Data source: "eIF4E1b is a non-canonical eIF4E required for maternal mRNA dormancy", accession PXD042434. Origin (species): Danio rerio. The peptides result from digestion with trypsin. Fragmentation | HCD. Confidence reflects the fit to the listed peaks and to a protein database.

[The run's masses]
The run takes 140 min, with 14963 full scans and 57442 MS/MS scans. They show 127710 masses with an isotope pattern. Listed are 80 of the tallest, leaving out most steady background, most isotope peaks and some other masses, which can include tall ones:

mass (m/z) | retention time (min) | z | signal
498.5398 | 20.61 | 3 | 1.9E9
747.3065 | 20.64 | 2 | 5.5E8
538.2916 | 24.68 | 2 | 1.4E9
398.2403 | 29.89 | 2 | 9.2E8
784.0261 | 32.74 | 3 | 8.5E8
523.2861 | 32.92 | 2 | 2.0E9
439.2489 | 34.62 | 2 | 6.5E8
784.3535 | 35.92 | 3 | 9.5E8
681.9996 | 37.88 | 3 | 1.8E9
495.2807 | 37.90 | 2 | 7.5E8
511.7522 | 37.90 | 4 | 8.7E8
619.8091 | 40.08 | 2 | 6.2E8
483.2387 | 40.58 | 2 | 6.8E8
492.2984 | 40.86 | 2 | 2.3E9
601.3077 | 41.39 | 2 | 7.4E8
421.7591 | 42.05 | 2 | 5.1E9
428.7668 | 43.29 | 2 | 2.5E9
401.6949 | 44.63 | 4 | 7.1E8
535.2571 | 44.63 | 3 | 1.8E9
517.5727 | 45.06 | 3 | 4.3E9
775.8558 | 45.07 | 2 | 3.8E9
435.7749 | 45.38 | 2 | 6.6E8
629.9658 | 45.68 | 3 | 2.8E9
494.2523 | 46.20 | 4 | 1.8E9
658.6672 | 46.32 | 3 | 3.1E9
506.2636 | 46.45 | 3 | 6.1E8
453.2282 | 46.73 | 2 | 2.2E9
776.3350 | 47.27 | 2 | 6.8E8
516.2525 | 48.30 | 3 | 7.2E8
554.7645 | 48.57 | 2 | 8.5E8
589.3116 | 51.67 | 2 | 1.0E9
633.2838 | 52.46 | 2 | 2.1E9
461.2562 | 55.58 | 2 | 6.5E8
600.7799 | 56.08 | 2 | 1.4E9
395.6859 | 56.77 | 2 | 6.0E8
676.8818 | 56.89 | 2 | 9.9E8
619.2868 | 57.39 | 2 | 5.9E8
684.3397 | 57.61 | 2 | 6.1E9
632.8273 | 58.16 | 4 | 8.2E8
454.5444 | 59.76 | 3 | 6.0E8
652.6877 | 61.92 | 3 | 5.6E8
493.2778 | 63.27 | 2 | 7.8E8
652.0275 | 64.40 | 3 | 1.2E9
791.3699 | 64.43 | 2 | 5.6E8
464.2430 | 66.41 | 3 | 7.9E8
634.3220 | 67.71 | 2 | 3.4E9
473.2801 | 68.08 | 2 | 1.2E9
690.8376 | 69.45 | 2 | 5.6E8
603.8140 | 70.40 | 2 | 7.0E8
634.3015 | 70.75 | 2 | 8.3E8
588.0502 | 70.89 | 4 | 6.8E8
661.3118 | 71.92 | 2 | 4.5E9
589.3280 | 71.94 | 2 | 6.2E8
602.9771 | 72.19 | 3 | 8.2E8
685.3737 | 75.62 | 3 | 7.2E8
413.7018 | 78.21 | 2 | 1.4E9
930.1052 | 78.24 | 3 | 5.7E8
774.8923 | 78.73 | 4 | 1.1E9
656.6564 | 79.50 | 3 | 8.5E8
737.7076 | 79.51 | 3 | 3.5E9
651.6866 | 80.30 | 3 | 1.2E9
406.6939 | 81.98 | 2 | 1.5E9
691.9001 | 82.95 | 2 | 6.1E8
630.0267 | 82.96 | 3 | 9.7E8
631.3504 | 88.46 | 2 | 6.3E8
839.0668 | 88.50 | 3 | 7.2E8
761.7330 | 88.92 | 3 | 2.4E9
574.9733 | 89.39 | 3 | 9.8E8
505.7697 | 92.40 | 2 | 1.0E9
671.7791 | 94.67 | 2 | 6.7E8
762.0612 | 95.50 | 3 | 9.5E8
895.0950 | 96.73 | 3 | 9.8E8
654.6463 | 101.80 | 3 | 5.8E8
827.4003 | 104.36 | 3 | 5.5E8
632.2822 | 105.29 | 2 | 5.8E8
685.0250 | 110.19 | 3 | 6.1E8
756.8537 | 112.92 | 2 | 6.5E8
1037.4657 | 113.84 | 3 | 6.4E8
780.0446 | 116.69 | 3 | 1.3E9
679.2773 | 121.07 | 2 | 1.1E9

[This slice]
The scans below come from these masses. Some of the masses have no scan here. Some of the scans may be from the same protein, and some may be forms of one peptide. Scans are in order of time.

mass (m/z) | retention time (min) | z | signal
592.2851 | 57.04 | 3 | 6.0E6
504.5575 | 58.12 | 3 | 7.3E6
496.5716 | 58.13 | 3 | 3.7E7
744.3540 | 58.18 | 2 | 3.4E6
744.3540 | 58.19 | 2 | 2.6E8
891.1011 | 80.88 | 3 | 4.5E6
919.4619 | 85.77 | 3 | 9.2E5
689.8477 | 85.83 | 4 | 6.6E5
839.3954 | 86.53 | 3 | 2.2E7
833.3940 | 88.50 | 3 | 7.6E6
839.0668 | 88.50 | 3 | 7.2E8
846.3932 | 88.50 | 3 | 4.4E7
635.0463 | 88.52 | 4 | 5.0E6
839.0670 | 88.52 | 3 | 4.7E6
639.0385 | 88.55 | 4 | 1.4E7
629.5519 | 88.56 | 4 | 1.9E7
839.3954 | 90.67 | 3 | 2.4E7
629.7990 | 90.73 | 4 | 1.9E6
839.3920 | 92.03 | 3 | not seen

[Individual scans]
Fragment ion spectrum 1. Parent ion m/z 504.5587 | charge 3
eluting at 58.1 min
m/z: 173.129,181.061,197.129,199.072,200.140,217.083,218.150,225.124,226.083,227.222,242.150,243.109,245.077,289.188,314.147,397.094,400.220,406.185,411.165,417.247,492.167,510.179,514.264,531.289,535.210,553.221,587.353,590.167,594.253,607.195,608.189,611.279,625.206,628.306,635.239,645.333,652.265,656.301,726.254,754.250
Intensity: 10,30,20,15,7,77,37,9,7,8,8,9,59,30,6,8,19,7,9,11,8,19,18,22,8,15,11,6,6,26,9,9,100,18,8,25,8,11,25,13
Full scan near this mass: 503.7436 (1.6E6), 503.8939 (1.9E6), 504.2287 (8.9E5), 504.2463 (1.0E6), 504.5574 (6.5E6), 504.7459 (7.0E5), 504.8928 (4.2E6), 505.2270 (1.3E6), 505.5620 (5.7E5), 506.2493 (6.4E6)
Peptide: DELQDEINNQAAK, carrying an aluminium ion in place of three protons (+23.958 Da) at an undetermined site (very likely, 90%)
Source protein: Myosin-9 isoform X1 (myh9b, A0AC58J082)
Assigned peaks: {"b(5)": 625.21, "a(2)": 217.08, "b(2)": 245.08, "y(2)": 218.15, "y(3)": 289.19, "b(5)-H2O": 607.20, "a(6)": 726.25, "y(6)": 645.33, "y(5)": 531.29, "int. ELQD[+23.9581]": 510.18, "y(4)-NH3": 400.22, "y(5)-NH3": 514.26, "y(6)-NH3": 628.31, "b(6)": 754.25, "y(4)": 417.25, "int. NQ": 243.11, "int. LQ": 242.15, "int. QD[+23.9581]E": 397.09, "y(2)-H2O": 200.14, "int. NQA": 314.15}

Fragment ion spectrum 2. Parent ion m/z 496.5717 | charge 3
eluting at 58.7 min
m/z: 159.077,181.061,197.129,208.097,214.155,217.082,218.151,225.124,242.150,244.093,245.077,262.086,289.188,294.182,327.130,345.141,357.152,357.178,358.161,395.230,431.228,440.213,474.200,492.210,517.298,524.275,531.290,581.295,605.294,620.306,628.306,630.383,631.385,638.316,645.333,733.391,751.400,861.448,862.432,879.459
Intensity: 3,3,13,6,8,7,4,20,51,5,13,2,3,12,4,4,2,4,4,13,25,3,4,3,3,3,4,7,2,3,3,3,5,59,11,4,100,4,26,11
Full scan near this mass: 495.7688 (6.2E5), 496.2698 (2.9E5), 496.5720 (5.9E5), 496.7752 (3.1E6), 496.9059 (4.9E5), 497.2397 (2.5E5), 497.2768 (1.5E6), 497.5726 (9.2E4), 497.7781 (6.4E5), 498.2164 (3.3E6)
Compared with scan 1, the neutral mass is about 23.96 Da lighter. Shared peaks include scan 1's b(2), y(2), y(3), y(5) and y(6).
Peptide: DELQDEINNQAAK (very likely, 90%)
Source protein: Myosin-9 isoform X1 (myh9b, A0AC58J082)
Assigned peaks: {"b(2)": 245.08, "y(6)": 645.33, "a(2)": 217.08, "y(5)": 531.29, "y(2)": 218.15, "b(3)": 358.16, "y(6)-NH3": 628.31, "y(3)": 289.19}

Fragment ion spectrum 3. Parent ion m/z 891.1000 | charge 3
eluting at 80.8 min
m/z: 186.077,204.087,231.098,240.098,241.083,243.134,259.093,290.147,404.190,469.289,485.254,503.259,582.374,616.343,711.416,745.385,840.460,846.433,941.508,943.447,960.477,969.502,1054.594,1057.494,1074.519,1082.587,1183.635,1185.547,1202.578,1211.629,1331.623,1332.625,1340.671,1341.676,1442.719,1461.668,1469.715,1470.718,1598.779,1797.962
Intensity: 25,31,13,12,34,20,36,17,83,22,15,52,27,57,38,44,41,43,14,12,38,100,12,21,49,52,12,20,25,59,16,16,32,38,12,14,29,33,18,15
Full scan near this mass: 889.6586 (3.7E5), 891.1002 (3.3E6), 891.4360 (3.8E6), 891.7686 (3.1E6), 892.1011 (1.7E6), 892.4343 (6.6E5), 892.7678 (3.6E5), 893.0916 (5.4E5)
Peptide: RIAQLEEELEEEQNNTELVNDR (near certain, 99%)
Source protein: Myosin-9 isoform X1 (myh9b, A0AC58J082)
Assigned peaks: {"b(8)": 969.50, "y(3)": 404.19, "b(10)": 1211.63, "y(5)": 616.34, "y(4)": 503.26, "b(9)": 1082.59, "y(9)": 1074.52, "y(6)": 745.39, "y(7)": 846.43, "b(7)": 840.46, "b(6)": 711.42, "b(11) isotope": 1341.68, "y(8)": 960.48, "int. EE": 259.09, "int. EE-H2O": 241.08, "b(12) isotope": 1470.72, "b(11)": 1340.67, "b(12)": 1469.72, "b(5)": 582.37, "y(10)": 1202.58, "b(4)": 469.29, "y(9)-NH3": 1057.49, "y(10)-NH3": 1185.55, "int. LE": 243.13, "y(2)": 290.15, "y(11) isotope": 1332.63, "y(11)": 1331.62, "b(8) 2+": 485.25, "a(8)": 941.51, "int. TE": 231.10, "y(8)-NH3": 943.45, "a(10)": 1183.64, "a(9)": 1054.59}

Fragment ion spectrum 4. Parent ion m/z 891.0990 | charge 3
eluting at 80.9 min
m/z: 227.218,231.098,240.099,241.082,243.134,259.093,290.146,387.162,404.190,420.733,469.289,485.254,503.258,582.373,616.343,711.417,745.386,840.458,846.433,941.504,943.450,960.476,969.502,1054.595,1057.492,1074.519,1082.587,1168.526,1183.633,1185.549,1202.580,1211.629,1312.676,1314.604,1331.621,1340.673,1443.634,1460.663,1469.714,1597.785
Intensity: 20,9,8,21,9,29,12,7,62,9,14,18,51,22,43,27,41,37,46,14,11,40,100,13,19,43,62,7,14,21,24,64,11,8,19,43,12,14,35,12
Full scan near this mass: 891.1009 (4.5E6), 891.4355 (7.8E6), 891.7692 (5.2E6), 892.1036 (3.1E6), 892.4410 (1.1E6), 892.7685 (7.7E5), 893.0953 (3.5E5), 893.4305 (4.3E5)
Same precursor as scan 3 and at about the same time. Shared peaks include that scan's y(4), y(5), y(6), y(7), y(8), y(9), y(10) and y(11).
Peptide: RIAQLEEELEEEQNNTELVNDR (near certain, 99%)
Source protein: Myosin-9 isoform X1 (myh9b, A0AC58J082)
Assigned peaks: {"b(8)": 969.50, "b(10)": 1211.63, "y(3)": 404.19, "b(9)": 1082.59, "y(4)": 503.26, "y(7)": 846.43, "y(5)": 616.34, "b(11)": 1340.67, "y(9)": 1074.52, "y(6)": 745.39, "y(8)": 960.48, "b(7)": 840.46, "b(12)": 1469.71, "int. EE": 259.09, "b(6)": 711.42, "y(10)": 1202.58, "b(5)": 582.37, "y(10)-NH3": 1185.55, "int. EE-H2O": 241.08, "y(9)-NH3": 1057.49, "y(11)": 1331.62, "b(8) 2+": 485.25, "a(10)": 1183.63, "b(4)": 469.29, "a(8)": 941.50, "y(12)": 1460.66, "a(9)": 1054.60, "b(13)": 1597.79, "y(2)": 290.15, "y(12)-NH3": 1443.63, "y(8)-NH3": 943.45, "a(11)": 1312.68, "int. TE": 231.10, "int. LE": 243.13, "b(7) 2+": 420.73, "y(11)-NH3": 1314.60, "y(3)-NH3": 387.16}

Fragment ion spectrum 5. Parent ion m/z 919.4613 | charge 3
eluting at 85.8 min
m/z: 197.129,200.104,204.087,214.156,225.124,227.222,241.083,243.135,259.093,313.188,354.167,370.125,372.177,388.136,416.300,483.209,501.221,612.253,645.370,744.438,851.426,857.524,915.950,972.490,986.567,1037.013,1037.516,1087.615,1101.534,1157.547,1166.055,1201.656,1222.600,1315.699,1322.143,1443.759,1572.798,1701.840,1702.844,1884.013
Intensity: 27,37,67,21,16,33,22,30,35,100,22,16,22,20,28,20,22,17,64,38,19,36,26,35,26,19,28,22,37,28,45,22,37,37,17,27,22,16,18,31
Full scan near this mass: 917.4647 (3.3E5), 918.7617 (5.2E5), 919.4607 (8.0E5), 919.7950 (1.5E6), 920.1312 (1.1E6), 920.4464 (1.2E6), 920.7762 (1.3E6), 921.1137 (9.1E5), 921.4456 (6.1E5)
Peptide: IAQLEEELEEEQNNTELVNDRLK (near certain, 99%)
Source protein: Myosin-9 isoform X1 (myh9b, A0AC58J082)
Assigned peaks: {"b(3)": 313.19, "y(5)": 645.37, "y(19) 2+": 1166.06, "y(6)": 744.44, "y(18) 2+": 1101.53, "int. AQ": 200.10, "y(20) 2+": 1222.60, "y(11)": 1315.70, "y(7)": 857.52, "y(16) 2+": 972.49, "int. EE": 259.09, "int. LE": 243.14, "y(3)": 416.30, "b(9)-H2O": 1037.52, "y(19)-NH3 2+": 1157.55, "y(12)": 1443.76, "y(15) 2+": 915.95, "y(8)": 986.57, "int. EE-H2O": 241.08, "int. LEE-H2O": 354.17, "int. LEEE": 501.22, "int. LEE": 372.18, "y(13)": 1572.80, "y(9)": 1087.62, "y(10)": 1201.66, "int. EEE": 388.14, "y(14) 2+": 851.43, "y(17) 2+": 1037.01, "y(14) isotope": 1702.84, "y(22) 2+": 1322.14, "int. EEE-H2O": 370.13, "y(14)": 1701.84, "int. LE-H2O": 225.12}

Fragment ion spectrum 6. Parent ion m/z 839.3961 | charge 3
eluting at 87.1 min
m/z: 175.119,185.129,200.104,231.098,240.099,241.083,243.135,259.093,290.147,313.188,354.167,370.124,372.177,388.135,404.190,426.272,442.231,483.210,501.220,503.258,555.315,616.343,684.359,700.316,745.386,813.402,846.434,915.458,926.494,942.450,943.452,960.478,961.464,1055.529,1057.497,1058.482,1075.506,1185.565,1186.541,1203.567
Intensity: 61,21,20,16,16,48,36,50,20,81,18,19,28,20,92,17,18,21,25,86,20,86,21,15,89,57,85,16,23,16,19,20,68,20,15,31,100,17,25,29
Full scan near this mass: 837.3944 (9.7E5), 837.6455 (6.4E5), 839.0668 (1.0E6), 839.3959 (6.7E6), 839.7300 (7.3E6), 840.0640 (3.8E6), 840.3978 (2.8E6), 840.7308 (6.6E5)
Compared with scan 4, this peptide measures about 155.11 Da lighter. Recurring here: scan 4's y(2), y(3), y(4), y(5), y(6) and y(7).
Peptide: IAQLEEELEEEQNN[+0.9840]TELVNDR (toss-up, 55%) or IAQLEEELEEEQN[+0.9840]NTELVNDR (toss-up, 45%)
Same sequence; the site is what is uncertain.
Source protein: Myosin-9 isoform X1 (myh9b, A0AC58J082)
Assigned peaks (top candidate): {"y(9)": 1075.51, "y(3)": 404.19, "y(6)": 745.39, "y(4)": 503.26, "y(5)": 616.34, "y(7)": 846.43, "b(3)": 313.19, "y(8)": 961.46, "y(1)": 175.12, "b(7)": 813.40, "int. EE": 259.09, "int. EE-H2O": 241.08, "int. LE": 243.14, "y(9)-NH3": 1058.48, "y(10)": 1203.57, "int. LEE": 372.18, "y(10)-NH3": 1186.54, "int. LEEE": 501.22, "b(8)": 926.49, "b(2)": 185.13, "b(6)": 684.36, "int. AQ": 200.10, "b(9)": 1055.53, "y(2)": 290.15, "int. EEE": 388.14, "b(5)": 555.32, "int. EEE-H2O": 370.12, "y(8)-H2O": 943.45, "int. LEE-H2O": 354.17, "int. AQLE": 442.23, "b(4)": 426.27, "int. TE": 231.10, "y(9)-H2O": 1057.50}

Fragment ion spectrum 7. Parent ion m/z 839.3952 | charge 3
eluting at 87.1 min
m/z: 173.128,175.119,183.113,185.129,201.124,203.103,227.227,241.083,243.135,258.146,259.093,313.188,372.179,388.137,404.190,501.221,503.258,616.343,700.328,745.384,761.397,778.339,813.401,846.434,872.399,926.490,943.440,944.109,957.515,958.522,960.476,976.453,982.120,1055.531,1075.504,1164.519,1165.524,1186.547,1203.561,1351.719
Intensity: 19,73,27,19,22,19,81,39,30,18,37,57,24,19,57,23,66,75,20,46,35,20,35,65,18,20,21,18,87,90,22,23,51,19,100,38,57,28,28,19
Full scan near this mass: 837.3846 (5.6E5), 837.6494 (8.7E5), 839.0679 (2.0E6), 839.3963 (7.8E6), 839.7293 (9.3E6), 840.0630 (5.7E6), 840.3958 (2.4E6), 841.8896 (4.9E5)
Relative to scan 4, the neutral mass is about 155.11 Da lighter. Recurring here: that scan's y(3), y(4), y(5), y(6), y(7) and y(8).
Peptide: IAQLEEELEEEQN[+0.9840]NTELVNDR (very likely, 95%)
Source protein: Myosin-9 isoform X1 (myh9b, A0AC58J082)
Assigned peaks: {"y(9)": 1075.50, "y(5)": 616.34, "y(1)": 175.12, "y(4)": 503.26, "y(7)": 846.43, "b(3)": 313.19, "y(3)": 404.19, "y(6)": 745.38, "int. EE-H2O": 241.08, "int. EE": 259.09, "b(7)": 813.40, "int. LE": 243.14, "y(10)": 1203.56, "y(10)-NH3": 1186.55, "int. LEE": 372.18, "int. LEEE": 501.22, "y(8)": 960.48, "b(8)": 926.49, "b(9)": 1055.53, "b(2)": 185.13, "int. EEE": 388.14}

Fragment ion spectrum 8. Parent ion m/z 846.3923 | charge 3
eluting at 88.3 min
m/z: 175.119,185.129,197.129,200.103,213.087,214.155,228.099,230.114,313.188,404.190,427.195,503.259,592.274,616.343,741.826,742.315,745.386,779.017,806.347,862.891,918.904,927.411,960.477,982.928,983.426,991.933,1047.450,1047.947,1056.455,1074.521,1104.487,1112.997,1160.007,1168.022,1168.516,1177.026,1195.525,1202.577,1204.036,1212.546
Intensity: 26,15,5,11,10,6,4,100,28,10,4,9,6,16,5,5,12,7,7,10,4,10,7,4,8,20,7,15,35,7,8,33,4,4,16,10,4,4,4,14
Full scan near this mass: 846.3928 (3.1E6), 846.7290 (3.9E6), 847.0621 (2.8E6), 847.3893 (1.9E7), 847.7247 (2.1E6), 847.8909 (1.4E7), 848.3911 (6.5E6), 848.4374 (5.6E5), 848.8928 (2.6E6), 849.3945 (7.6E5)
Compared with scan 7, this peptide measures about 20.99 Da heavier. Recurring here: that scan's b(2), b(3), y(1), y(3), y(4), y(5), y(6) and y(8).
Peptide: IAQLEEELEEEQNNTELVNDR with a sodium ion in place of a proton (+21.982 Da) (unlocalised) (very likely, 90%)
Source protein: Myosin-9 isoform X1 (myh9b, A0AC58J082)
Assigned peaks: {"y(17) 2+": 1056.46, "y(18) 2+": 1113.00, "b(3)": 313.19, "y(1)": 175.12, "y(16) 2+": 991.93, "y(19)-NH3 2+": 1168.52, "y(5)": 616.34, "b(2)": 185.13, "y(17)-NH3 2+": 1047.95, "y(20) 2+": 1212.55, "y(6)": 745.39, "int. AQ": 200.10, "y(3)": 404.19, "y(14) 2+": 862.89, "y(15) 2+": 927.41, "y(19) 2+": 1177.03, "y(4)": 503.26, "y(18)-NH3 2+": 1104.49, "y(16)-NH3 2+": 983.43, "y(9)": 1074.52, "y(17)-H2O 2+": 1047.45, "y(8)": 960.48, "y(13) 2+": 806.35, "y(19)-H2O 2+": 1168.02, "y(16)-H2O 2+": 982.93, "y(10)": 1202.58, "y(20)-NH3 2+": 1204.04, "y(15)-NH3 2+": 918.90}

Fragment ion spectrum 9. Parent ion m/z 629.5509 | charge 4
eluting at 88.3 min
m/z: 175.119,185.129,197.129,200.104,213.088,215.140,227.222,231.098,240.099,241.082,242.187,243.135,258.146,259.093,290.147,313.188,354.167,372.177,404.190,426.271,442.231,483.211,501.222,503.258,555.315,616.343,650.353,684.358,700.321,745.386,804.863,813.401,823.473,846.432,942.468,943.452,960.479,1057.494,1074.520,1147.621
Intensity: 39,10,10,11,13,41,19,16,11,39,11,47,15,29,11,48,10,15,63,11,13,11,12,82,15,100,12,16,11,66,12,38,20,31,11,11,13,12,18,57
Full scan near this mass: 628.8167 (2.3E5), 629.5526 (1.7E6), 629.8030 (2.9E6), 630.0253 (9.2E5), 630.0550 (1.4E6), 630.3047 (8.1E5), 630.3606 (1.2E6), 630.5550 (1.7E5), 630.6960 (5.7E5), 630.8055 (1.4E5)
Relative to scan 7, the neutral mass is about 0.99 Da lighter. Shared peaks include scan 7's b(7), y(1), y(3), y(4), y(5), y(6), y(7) and y(8). Shifted by that mass: scan 7's y(9) to 1074.52.
Peptide: IAQLEEELEEEQNNTELVNDR (near certain, 99%)
Source protein: Myosin-9 isoform X1 (myh9b, A0AC58J082)
Assigned peaks: {"y(5)": 616.34, "y(4)": 503.26, "y(6)": 745.39, "y(3)": 404.19, "b(3)": 313.19, "int. LE": 243.14, "int. LE-CO": 215.14, "int. EE-H2O": 241.08, "y(1)": 175.12, "b(7)": 813.40, "y(7)": 846.43, "int. EE": 259.09, "y(9)": 1074.52, "int. TE": 231.10, "b(6)": 684.36, "b(5)": 555.32, "int. LEE": 372.18, "int. AQLE": 442.23, "y(8)": 960.48, "int. TE-H2O": 213.09, "int. LEEE": 501.22, "y(9)-NH3": 1057.49, "b(4)": 426.27, "y(8)-H2O": 942.47, "y(8)-NH3": 943.45, "int. AQ": 200.10, "y(2)": 290.15, "b(2)": 185.13, "int. LEE-H2O": 354.17}

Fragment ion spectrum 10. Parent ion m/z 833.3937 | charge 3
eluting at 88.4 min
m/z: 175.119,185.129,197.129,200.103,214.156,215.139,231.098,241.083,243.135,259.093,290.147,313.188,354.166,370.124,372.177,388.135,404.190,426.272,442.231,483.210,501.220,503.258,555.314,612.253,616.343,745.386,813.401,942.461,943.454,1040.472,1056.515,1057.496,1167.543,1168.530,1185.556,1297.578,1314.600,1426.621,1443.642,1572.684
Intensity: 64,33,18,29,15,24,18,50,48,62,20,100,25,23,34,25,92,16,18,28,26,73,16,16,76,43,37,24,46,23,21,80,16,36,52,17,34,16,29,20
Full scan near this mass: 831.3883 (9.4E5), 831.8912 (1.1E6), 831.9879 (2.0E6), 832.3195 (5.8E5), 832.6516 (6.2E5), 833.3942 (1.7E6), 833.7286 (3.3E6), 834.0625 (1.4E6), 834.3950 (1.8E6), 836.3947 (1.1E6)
Relative to scan 9, this peptide measures about 17.02 Da lighter. The peaks in common include that scan's b(5), b(7), y(1), y(2), y(3), y(4), y(5) and y(6). Moved by the same mass: scan 9's y(8) to 943.45, y(9) to 1057.50.
Peptide: IAQLEEELEEEQNN[-17.0265]TELVNDR (likely, 70%) or something unlisted (long shot, 30%)
Source protein: Myosin-9 isoform X1 (myh9b, A0AC58J082), if the peptide is right
Assigned peaks: {"b(3)": 313.19, "y(3)": 404.19, "y(9)": 1057.50, "y(5)": 616.34, "y(4)": 503.26, "y(1)": 175.12, "int. EE": 259.09, "y(10)": 1185.56, "int. EE-H2O": 241.08, "int. LE": 243.14, "y(8)": 943.45, "y(6)": 745.39, "b(7)": 813.40, "y(10)-NH3": 1168.53, "y(11)": 1314.60, "int. LEE": 372.18, "b(2)": 185.13, "int. AQ": 200.10, "y(12)": 1443.64, "int. LEEE": 501.22, "int. LEE-H2O": 354.17, "int. EEE": 388.14, "int. LE-CO": 215.14, "int. EEE-H2O": 370.12, "y(9)-NH3": 1040.47, "y(13)": 1572.68, "y(2)": 290.15, "int. AQLE": 442.23, "int. TE": 231.10, "y(11)-NH3": 1297.58, "b(5)": 555.31, "y(12)-NH3": 1426.62, "b(10)-NH3": 1167.54, "b(4)": 426.27}

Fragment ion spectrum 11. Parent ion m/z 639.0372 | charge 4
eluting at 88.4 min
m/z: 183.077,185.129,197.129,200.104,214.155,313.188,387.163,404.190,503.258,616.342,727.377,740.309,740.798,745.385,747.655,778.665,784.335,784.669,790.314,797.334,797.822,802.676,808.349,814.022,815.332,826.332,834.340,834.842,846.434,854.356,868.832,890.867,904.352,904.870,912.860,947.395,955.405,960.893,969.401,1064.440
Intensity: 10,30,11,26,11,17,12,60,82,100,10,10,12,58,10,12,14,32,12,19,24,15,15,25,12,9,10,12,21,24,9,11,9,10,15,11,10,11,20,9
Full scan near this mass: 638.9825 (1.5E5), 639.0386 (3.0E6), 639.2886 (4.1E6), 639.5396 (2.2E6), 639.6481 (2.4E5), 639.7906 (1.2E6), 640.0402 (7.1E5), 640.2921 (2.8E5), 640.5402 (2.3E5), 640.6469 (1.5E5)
Peptide: IAQLEEELEEEQNNTELVNDR plus a calcium ion in place of two protons (+37.947 Da), site not determined (toss-up, 40%) or something unlisted (toss-up, 60%)
Source protein: Myosin-9 isoform X1 (myh9b, A0AC58J082), if the peptide is right
Assigned peaks: {"y(5)": 616.34, "y(4)": 503.26, "y(3)": 404.19, "y(6)": 745.39, "b(2)": 185.13, "int. AQ": 200.10, "y(7)": 846.43, "b(3)": 313.19, "y(3)-NH3": 387.16, "y(6)-H2O": 727.38, "y(17) 2+": 1064.44}

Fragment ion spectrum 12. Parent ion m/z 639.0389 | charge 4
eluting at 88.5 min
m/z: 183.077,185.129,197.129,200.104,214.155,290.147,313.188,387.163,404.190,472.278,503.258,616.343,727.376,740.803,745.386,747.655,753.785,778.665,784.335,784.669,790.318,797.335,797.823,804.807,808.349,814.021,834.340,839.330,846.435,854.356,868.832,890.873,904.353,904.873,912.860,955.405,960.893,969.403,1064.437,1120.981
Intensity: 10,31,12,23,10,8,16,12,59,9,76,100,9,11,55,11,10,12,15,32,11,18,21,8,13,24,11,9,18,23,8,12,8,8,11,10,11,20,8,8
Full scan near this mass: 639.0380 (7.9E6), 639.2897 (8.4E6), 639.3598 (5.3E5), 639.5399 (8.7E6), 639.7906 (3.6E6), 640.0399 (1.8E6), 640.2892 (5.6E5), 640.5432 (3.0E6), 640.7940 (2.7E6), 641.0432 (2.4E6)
Peptide: IAQLEEELEEEQNNTELVNDR plus a calcium ion in place of two protons (+37.947 Da), site not determined (toss-up, 40%) or something unlisted (toss-up, 60%)
Source protein: Myosin-9 isoform X1 (myh9b, A0AC58J082), if the peptide is right
Assigned peaks: {"y(5)": 616.34, "y(4)": 503.26, "y(3)": 404.19, "y(6)": 745.39, "b(2)": 185.13, "int. AQ": 200.10, "y(7)": 846.44, "b(3)": 313.19, "y(3)-NH3": 387.16, "y(12)-H2O 2+": 740.80, "y(6)-H2O": 727.38, "y(17) 2+": 1064.44, "y(2)": 290.15, "y(18) 2+": 1120.98}

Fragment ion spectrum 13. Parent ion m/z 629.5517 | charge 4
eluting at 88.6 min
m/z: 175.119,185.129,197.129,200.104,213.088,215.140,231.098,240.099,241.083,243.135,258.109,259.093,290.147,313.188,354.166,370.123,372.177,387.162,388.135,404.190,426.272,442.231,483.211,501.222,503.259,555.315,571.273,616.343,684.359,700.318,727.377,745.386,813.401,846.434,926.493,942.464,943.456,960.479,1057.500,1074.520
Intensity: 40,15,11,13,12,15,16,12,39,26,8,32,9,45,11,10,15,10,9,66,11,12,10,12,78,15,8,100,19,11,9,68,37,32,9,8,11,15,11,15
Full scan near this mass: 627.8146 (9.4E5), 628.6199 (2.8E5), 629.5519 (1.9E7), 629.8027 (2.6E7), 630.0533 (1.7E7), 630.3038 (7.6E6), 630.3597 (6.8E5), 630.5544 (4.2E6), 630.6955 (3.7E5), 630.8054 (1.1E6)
Same precursor as scan 9 and at about the same time. Recurring here: scan 9's y(2), y(3), y(4), y(5), y(6), y(7), y(8) and y(9).
Peptide: IAQLEEELEEEQNNTELVNDR (near certain, 99%)
Source protein: Myosin-9 isoform X1 (myh9b, A0AC58J082)
Assigned peaks: {"y(5)": 616.34, "y(4)": 503.26, "y(6)": 745.39, "y(3)": 404.19, "b(3)": 313.19, "y(1)": 175.12, "int. EE-H2O": 241.08, "b(7)": 813.40, "y(7)": 846.43, "int. EE": 259.09, "int. LE": 243.14, "b(6)": 684.36, "int. TE": 231.10, "int. LEE": 372.18, "b(5)": 555.32, "int. LE-CO": 215.14, "y(8)": 960.48, "y(9)": 1074.52, "b(2)": 185.13, "int. AQ": 200.10, "int. AQLE": 442.23, "int. EQ-H2O": 240.10, "int. LEEE": 501.22, "int. TE-H2O": 213.09, "int. LEE-H2O": 354.17, "y(9)-NH3": 1057.50, "y(8)-NH3": 943.46, "b(4)": 426.27, "int. EEE-H2O": 370.12, "y(3)-NH3": 387.16, "b(8)": 926.49, "y(6)-H2O": 727.38, "y(2)": 290.15, "int. EEE": 388.14, "int. EQ": 258.11, "y(8)-H2O": 942.46}

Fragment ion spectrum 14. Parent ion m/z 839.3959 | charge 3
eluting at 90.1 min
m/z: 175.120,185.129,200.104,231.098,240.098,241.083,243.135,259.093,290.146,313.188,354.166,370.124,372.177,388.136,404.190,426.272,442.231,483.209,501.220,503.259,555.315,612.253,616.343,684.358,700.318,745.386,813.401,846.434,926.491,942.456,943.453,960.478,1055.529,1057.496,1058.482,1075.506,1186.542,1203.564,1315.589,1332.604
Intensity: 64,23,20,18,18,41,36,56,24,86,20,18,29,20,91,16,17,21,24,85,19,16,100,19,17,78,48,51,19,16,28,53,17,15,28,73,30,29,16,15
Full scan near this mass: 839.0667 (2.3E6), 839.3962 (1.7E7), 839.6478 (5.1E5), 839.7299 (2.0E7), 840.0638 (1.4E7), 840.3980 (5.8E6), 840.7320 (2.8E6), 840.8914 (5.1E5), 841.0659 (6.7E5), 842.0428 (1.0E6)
The same precursor as scan 7, but 3 min later. Recurring here: that scan's y(3), y(4), y(5), y(6), y(7), y(8), y(9) and y(10).
Peptide: IAQLEEELEEEQN[+0.9840]NTELVNDR (near certain, 98%)
Source protein: Myosin-9 isoform X1 (myh9b, A0AC58J082)
Assigned peaks: {"y(5)": 616.34, "y(3)": 404.19, "b(3)": 313.19, "y(4)": 503.26, "y(6)": 745.39, "y(9)": 1075.51, "y(1)": 175.12, "int. EE": 259.09, "y(8)": 960.48, "y(7)": 846.43, "b(7)": 813.40, "int. EE-H2O": 241.08, "int. LE": 243.14, "y(10)-NH3": 1186.54, "int. LEE": 372.18, "y(10)": 1203.56, "y(9)-NH3": 1058.48, "y(8)-NH3": 943.45, "y(2)": 290.15, "int. LEEE": 501.22, "b(2)": 185.13, "int. AQ": 200.10, "int. EEE": 388.14, "int. LEE-H2O": 354.17, "b(6)": 684.36, "b(5)": 555.32, "b(8)": 926.49, "int. EEE-H2O": 370.12, "int. TE": 231.10, "int. AQLE": 442.23, "b(9)": 1055.53, "y(11)-NH3": 1315.59, "b(4)": 426.27, "y(11)": 1332.60, "y(9)-H2O": 1057.50}

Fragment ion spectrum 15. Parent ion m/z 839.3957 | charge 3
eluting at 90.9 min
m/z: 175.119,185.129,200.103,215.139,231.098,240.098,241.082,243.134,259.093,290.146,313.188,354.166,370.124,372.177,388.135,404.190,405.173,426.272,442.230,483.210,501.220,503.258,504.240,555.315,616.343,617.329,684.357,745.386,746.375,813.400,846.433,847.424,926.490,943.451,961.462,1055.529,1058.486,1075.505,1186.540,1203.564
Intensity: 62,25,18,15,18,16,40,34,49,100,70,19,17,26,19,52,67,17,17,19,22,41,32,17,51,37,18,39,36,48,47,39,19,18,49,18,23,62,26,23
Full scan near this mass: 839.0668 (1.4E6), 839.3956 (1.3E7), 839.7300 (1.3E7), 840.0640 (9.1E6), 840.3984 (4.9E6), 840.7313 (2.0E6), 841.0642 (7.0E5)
The same precursor as scan 14. A modification may sit on another residue here, which would move the fragments between the two sites. Recurring here: scan 14's y(2), y(3), y(4), y(5), y(6), y(7), y(9) and y(10).
Peptide: IAQLEEELEEEQNN[+0.9840]TELVNDR (very likely, 85%) or IAQLEEELEEEQNNTELVN[+0.9840]DR (long shot, 10%)
Same sequence; the site is what is uncertain.
Source protein: Myosin-9 isoform X1 (myh9b, A0AC58J082)
Assigned peaks (top candidate): {"y(2)": 290.15, "b(3)": 313.19, "y(9)": 1075.51, "y(1)": 175.12, "y(3)": 404.19, "y(5)": 616.34, "int. EE": 259.09, "y(8)": 961.46, "b(7)": 813.40, "y(7)": 846.43, "y(4)": 503.26, "int. EE-H2O": 241.08, "y(6)": 745.39, "int. LE": 243.13, "int. LEE": 372.18, "y(10)-NH3": 1186.54, "b(2)": 185.13, "y(9)-NH3": 1058.49, "y(10)": 1203.56, "int. LEEE": 501.22, "int. LEE-H2O": 354.17, "b(8)": 926.49, "int. EEE": 388.14, "y(8)-H2O": 943.45, "int. TE": 231.10, "b(6)": 684.36, "int. AQ": 200.10, "b(9)": 1055.53, "int. AQLE": 442.23, "int. EEE-H2O": 370.12, "b(4)": 426.27, "b(5)": 555.32, "int. LE-CO": 215.14}

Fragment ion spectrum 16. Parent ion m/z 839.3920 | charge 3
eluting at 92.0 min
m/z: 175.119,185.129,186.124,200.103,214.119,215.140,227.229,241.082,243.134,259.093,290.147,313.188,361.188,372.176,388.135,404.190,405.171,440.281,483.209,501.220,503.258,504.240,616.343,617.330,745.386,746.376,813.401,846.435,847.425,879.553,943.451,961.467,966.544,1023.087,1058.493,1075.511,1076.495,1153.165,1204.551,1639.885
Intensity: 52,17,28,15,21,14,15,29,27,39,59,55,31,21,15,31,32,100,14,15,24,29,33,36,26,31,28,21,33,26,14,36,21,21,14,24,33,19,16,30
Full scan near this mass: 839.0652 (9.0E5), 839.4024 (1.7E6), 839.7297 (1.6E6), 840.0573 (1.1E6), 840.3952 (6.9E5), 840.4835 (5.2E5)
Same precursor as scan 7, but 5 min later. A modification may sit on another residue here, which would move the fragments between the two sites. Shared peaks include that scan's b(7), y(1), y(3), y(4), y(5), y(6), y(7) and y(9).
Peptide: IAQLEEELEEEQNN[+0.9840]TELVNDR (likely, 70%) or IAQLEEELEEEQNNTELVN[+0.9840]DR (long shot, 25%)
Same sequence; the site is what is uncertain.
Source protein: Myosin-9 isoform X1 (myh9b, A0AC58J082)
Assigned peaks (top candidate): {"y(2)": 290.15, "b(3)": 313.19, "y(1)": 175.12, "y(8)": 961.47, "y(5)": 616.34, "y(3)": 404.19, "b(7)": 813.40, "y(6)": 745.39, "y(9)": 1075.51, "y(4)": 503.26, "y(7)": 846.44, "int. LEE": 372.18, "b(2)": 185.13, "int. LEEE": 501.22, "int. EEE": 388.14, "y(8)-H2O": 943.45}

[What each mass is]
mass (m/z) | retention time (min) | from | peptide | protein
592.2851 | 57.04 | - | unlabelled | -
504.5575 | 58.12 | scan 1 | DELQDEINNQAAK with an aluminium ion in place of three protons (+23.958 Da); the site is not settled | myh9b
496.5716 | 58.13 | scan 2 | DELQDEINNQAAK | myh9b
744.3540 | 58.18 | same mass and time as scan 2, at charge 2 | DELQDEINNQAAK | myh9b
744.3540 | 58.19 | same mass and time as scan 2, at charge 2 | DELQDEINNQAAK | myh9b
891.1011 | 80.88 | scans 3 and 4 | RIAQLEEELEEEQNNTELVNDR | myh9b
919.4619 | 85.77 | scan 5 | IAQLEEELEEEQNNTELVNDRLK | myh9b
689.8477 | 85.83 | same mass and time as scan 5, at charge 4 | IAQLEEELEEEQNNTELVNDRLK | myh9b
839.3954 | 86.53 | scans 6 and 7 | IAQLEEELEEEQN[+0.9840]NTELVNDR | myh9b
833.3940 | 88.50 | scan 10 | IAQLEEELEEEQNN[-17.0265]TELVNDR (uncertain) | myh9b, if the peptide is right
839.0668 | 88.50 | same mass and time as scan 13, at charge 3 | IAQLEEELEEEQNNTELVNDR | myh9b
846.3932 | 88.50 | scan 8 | IAQLEEELEEEQNNTELVNDR + a sodium ion in place of a proton (+21.982 Da) (site open) | myh9b
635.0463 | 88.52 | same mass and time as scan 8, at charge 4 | IAQLEEELEEEQNNTELVNDR plus a sodium ion in place of a proton (+21.982 Da), site not determined | myh9b
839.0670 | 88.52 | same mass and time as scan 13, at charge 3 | IAQLEEELEEEQNNTELVNDR | myh9b
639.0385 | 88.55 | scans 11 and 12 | IAQLEEELEEEQNNTELVNDR and a calcium ion in place of two protons (+37.947 Da), position not fixed by the fragments (only a guess) | myh9b, if the peptide is right
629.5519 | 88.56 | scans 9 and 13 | IAQLEEELEEEQNNTELVNDR | myh9b
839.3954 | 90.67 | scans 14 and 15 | IAQLEEELEEEQN[+0.9840]NTELVNDR | myh9b
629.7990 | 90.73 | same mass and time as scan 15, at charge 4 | IAQLEEELEEEQNN[+0.9840]TELVNDR (site uncertain) | myh9b
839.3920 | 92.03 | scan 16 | IAQLEEELEEEQNN[+0.9840]TELVNDR (site uncertain) | myh9b

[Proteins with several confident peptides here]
- Scans 1, 2, 3, 4, 5, 6, 7, 8, 9, 13, 14, 15 and 16: 4 peptides of Myosin-9 isoform X1 (myh9b, A0AC58J082). These scans cover residues 1707-1719 and 1733-1756 of its 1960 residues. Scans 10, 11 and 12 may belong here too.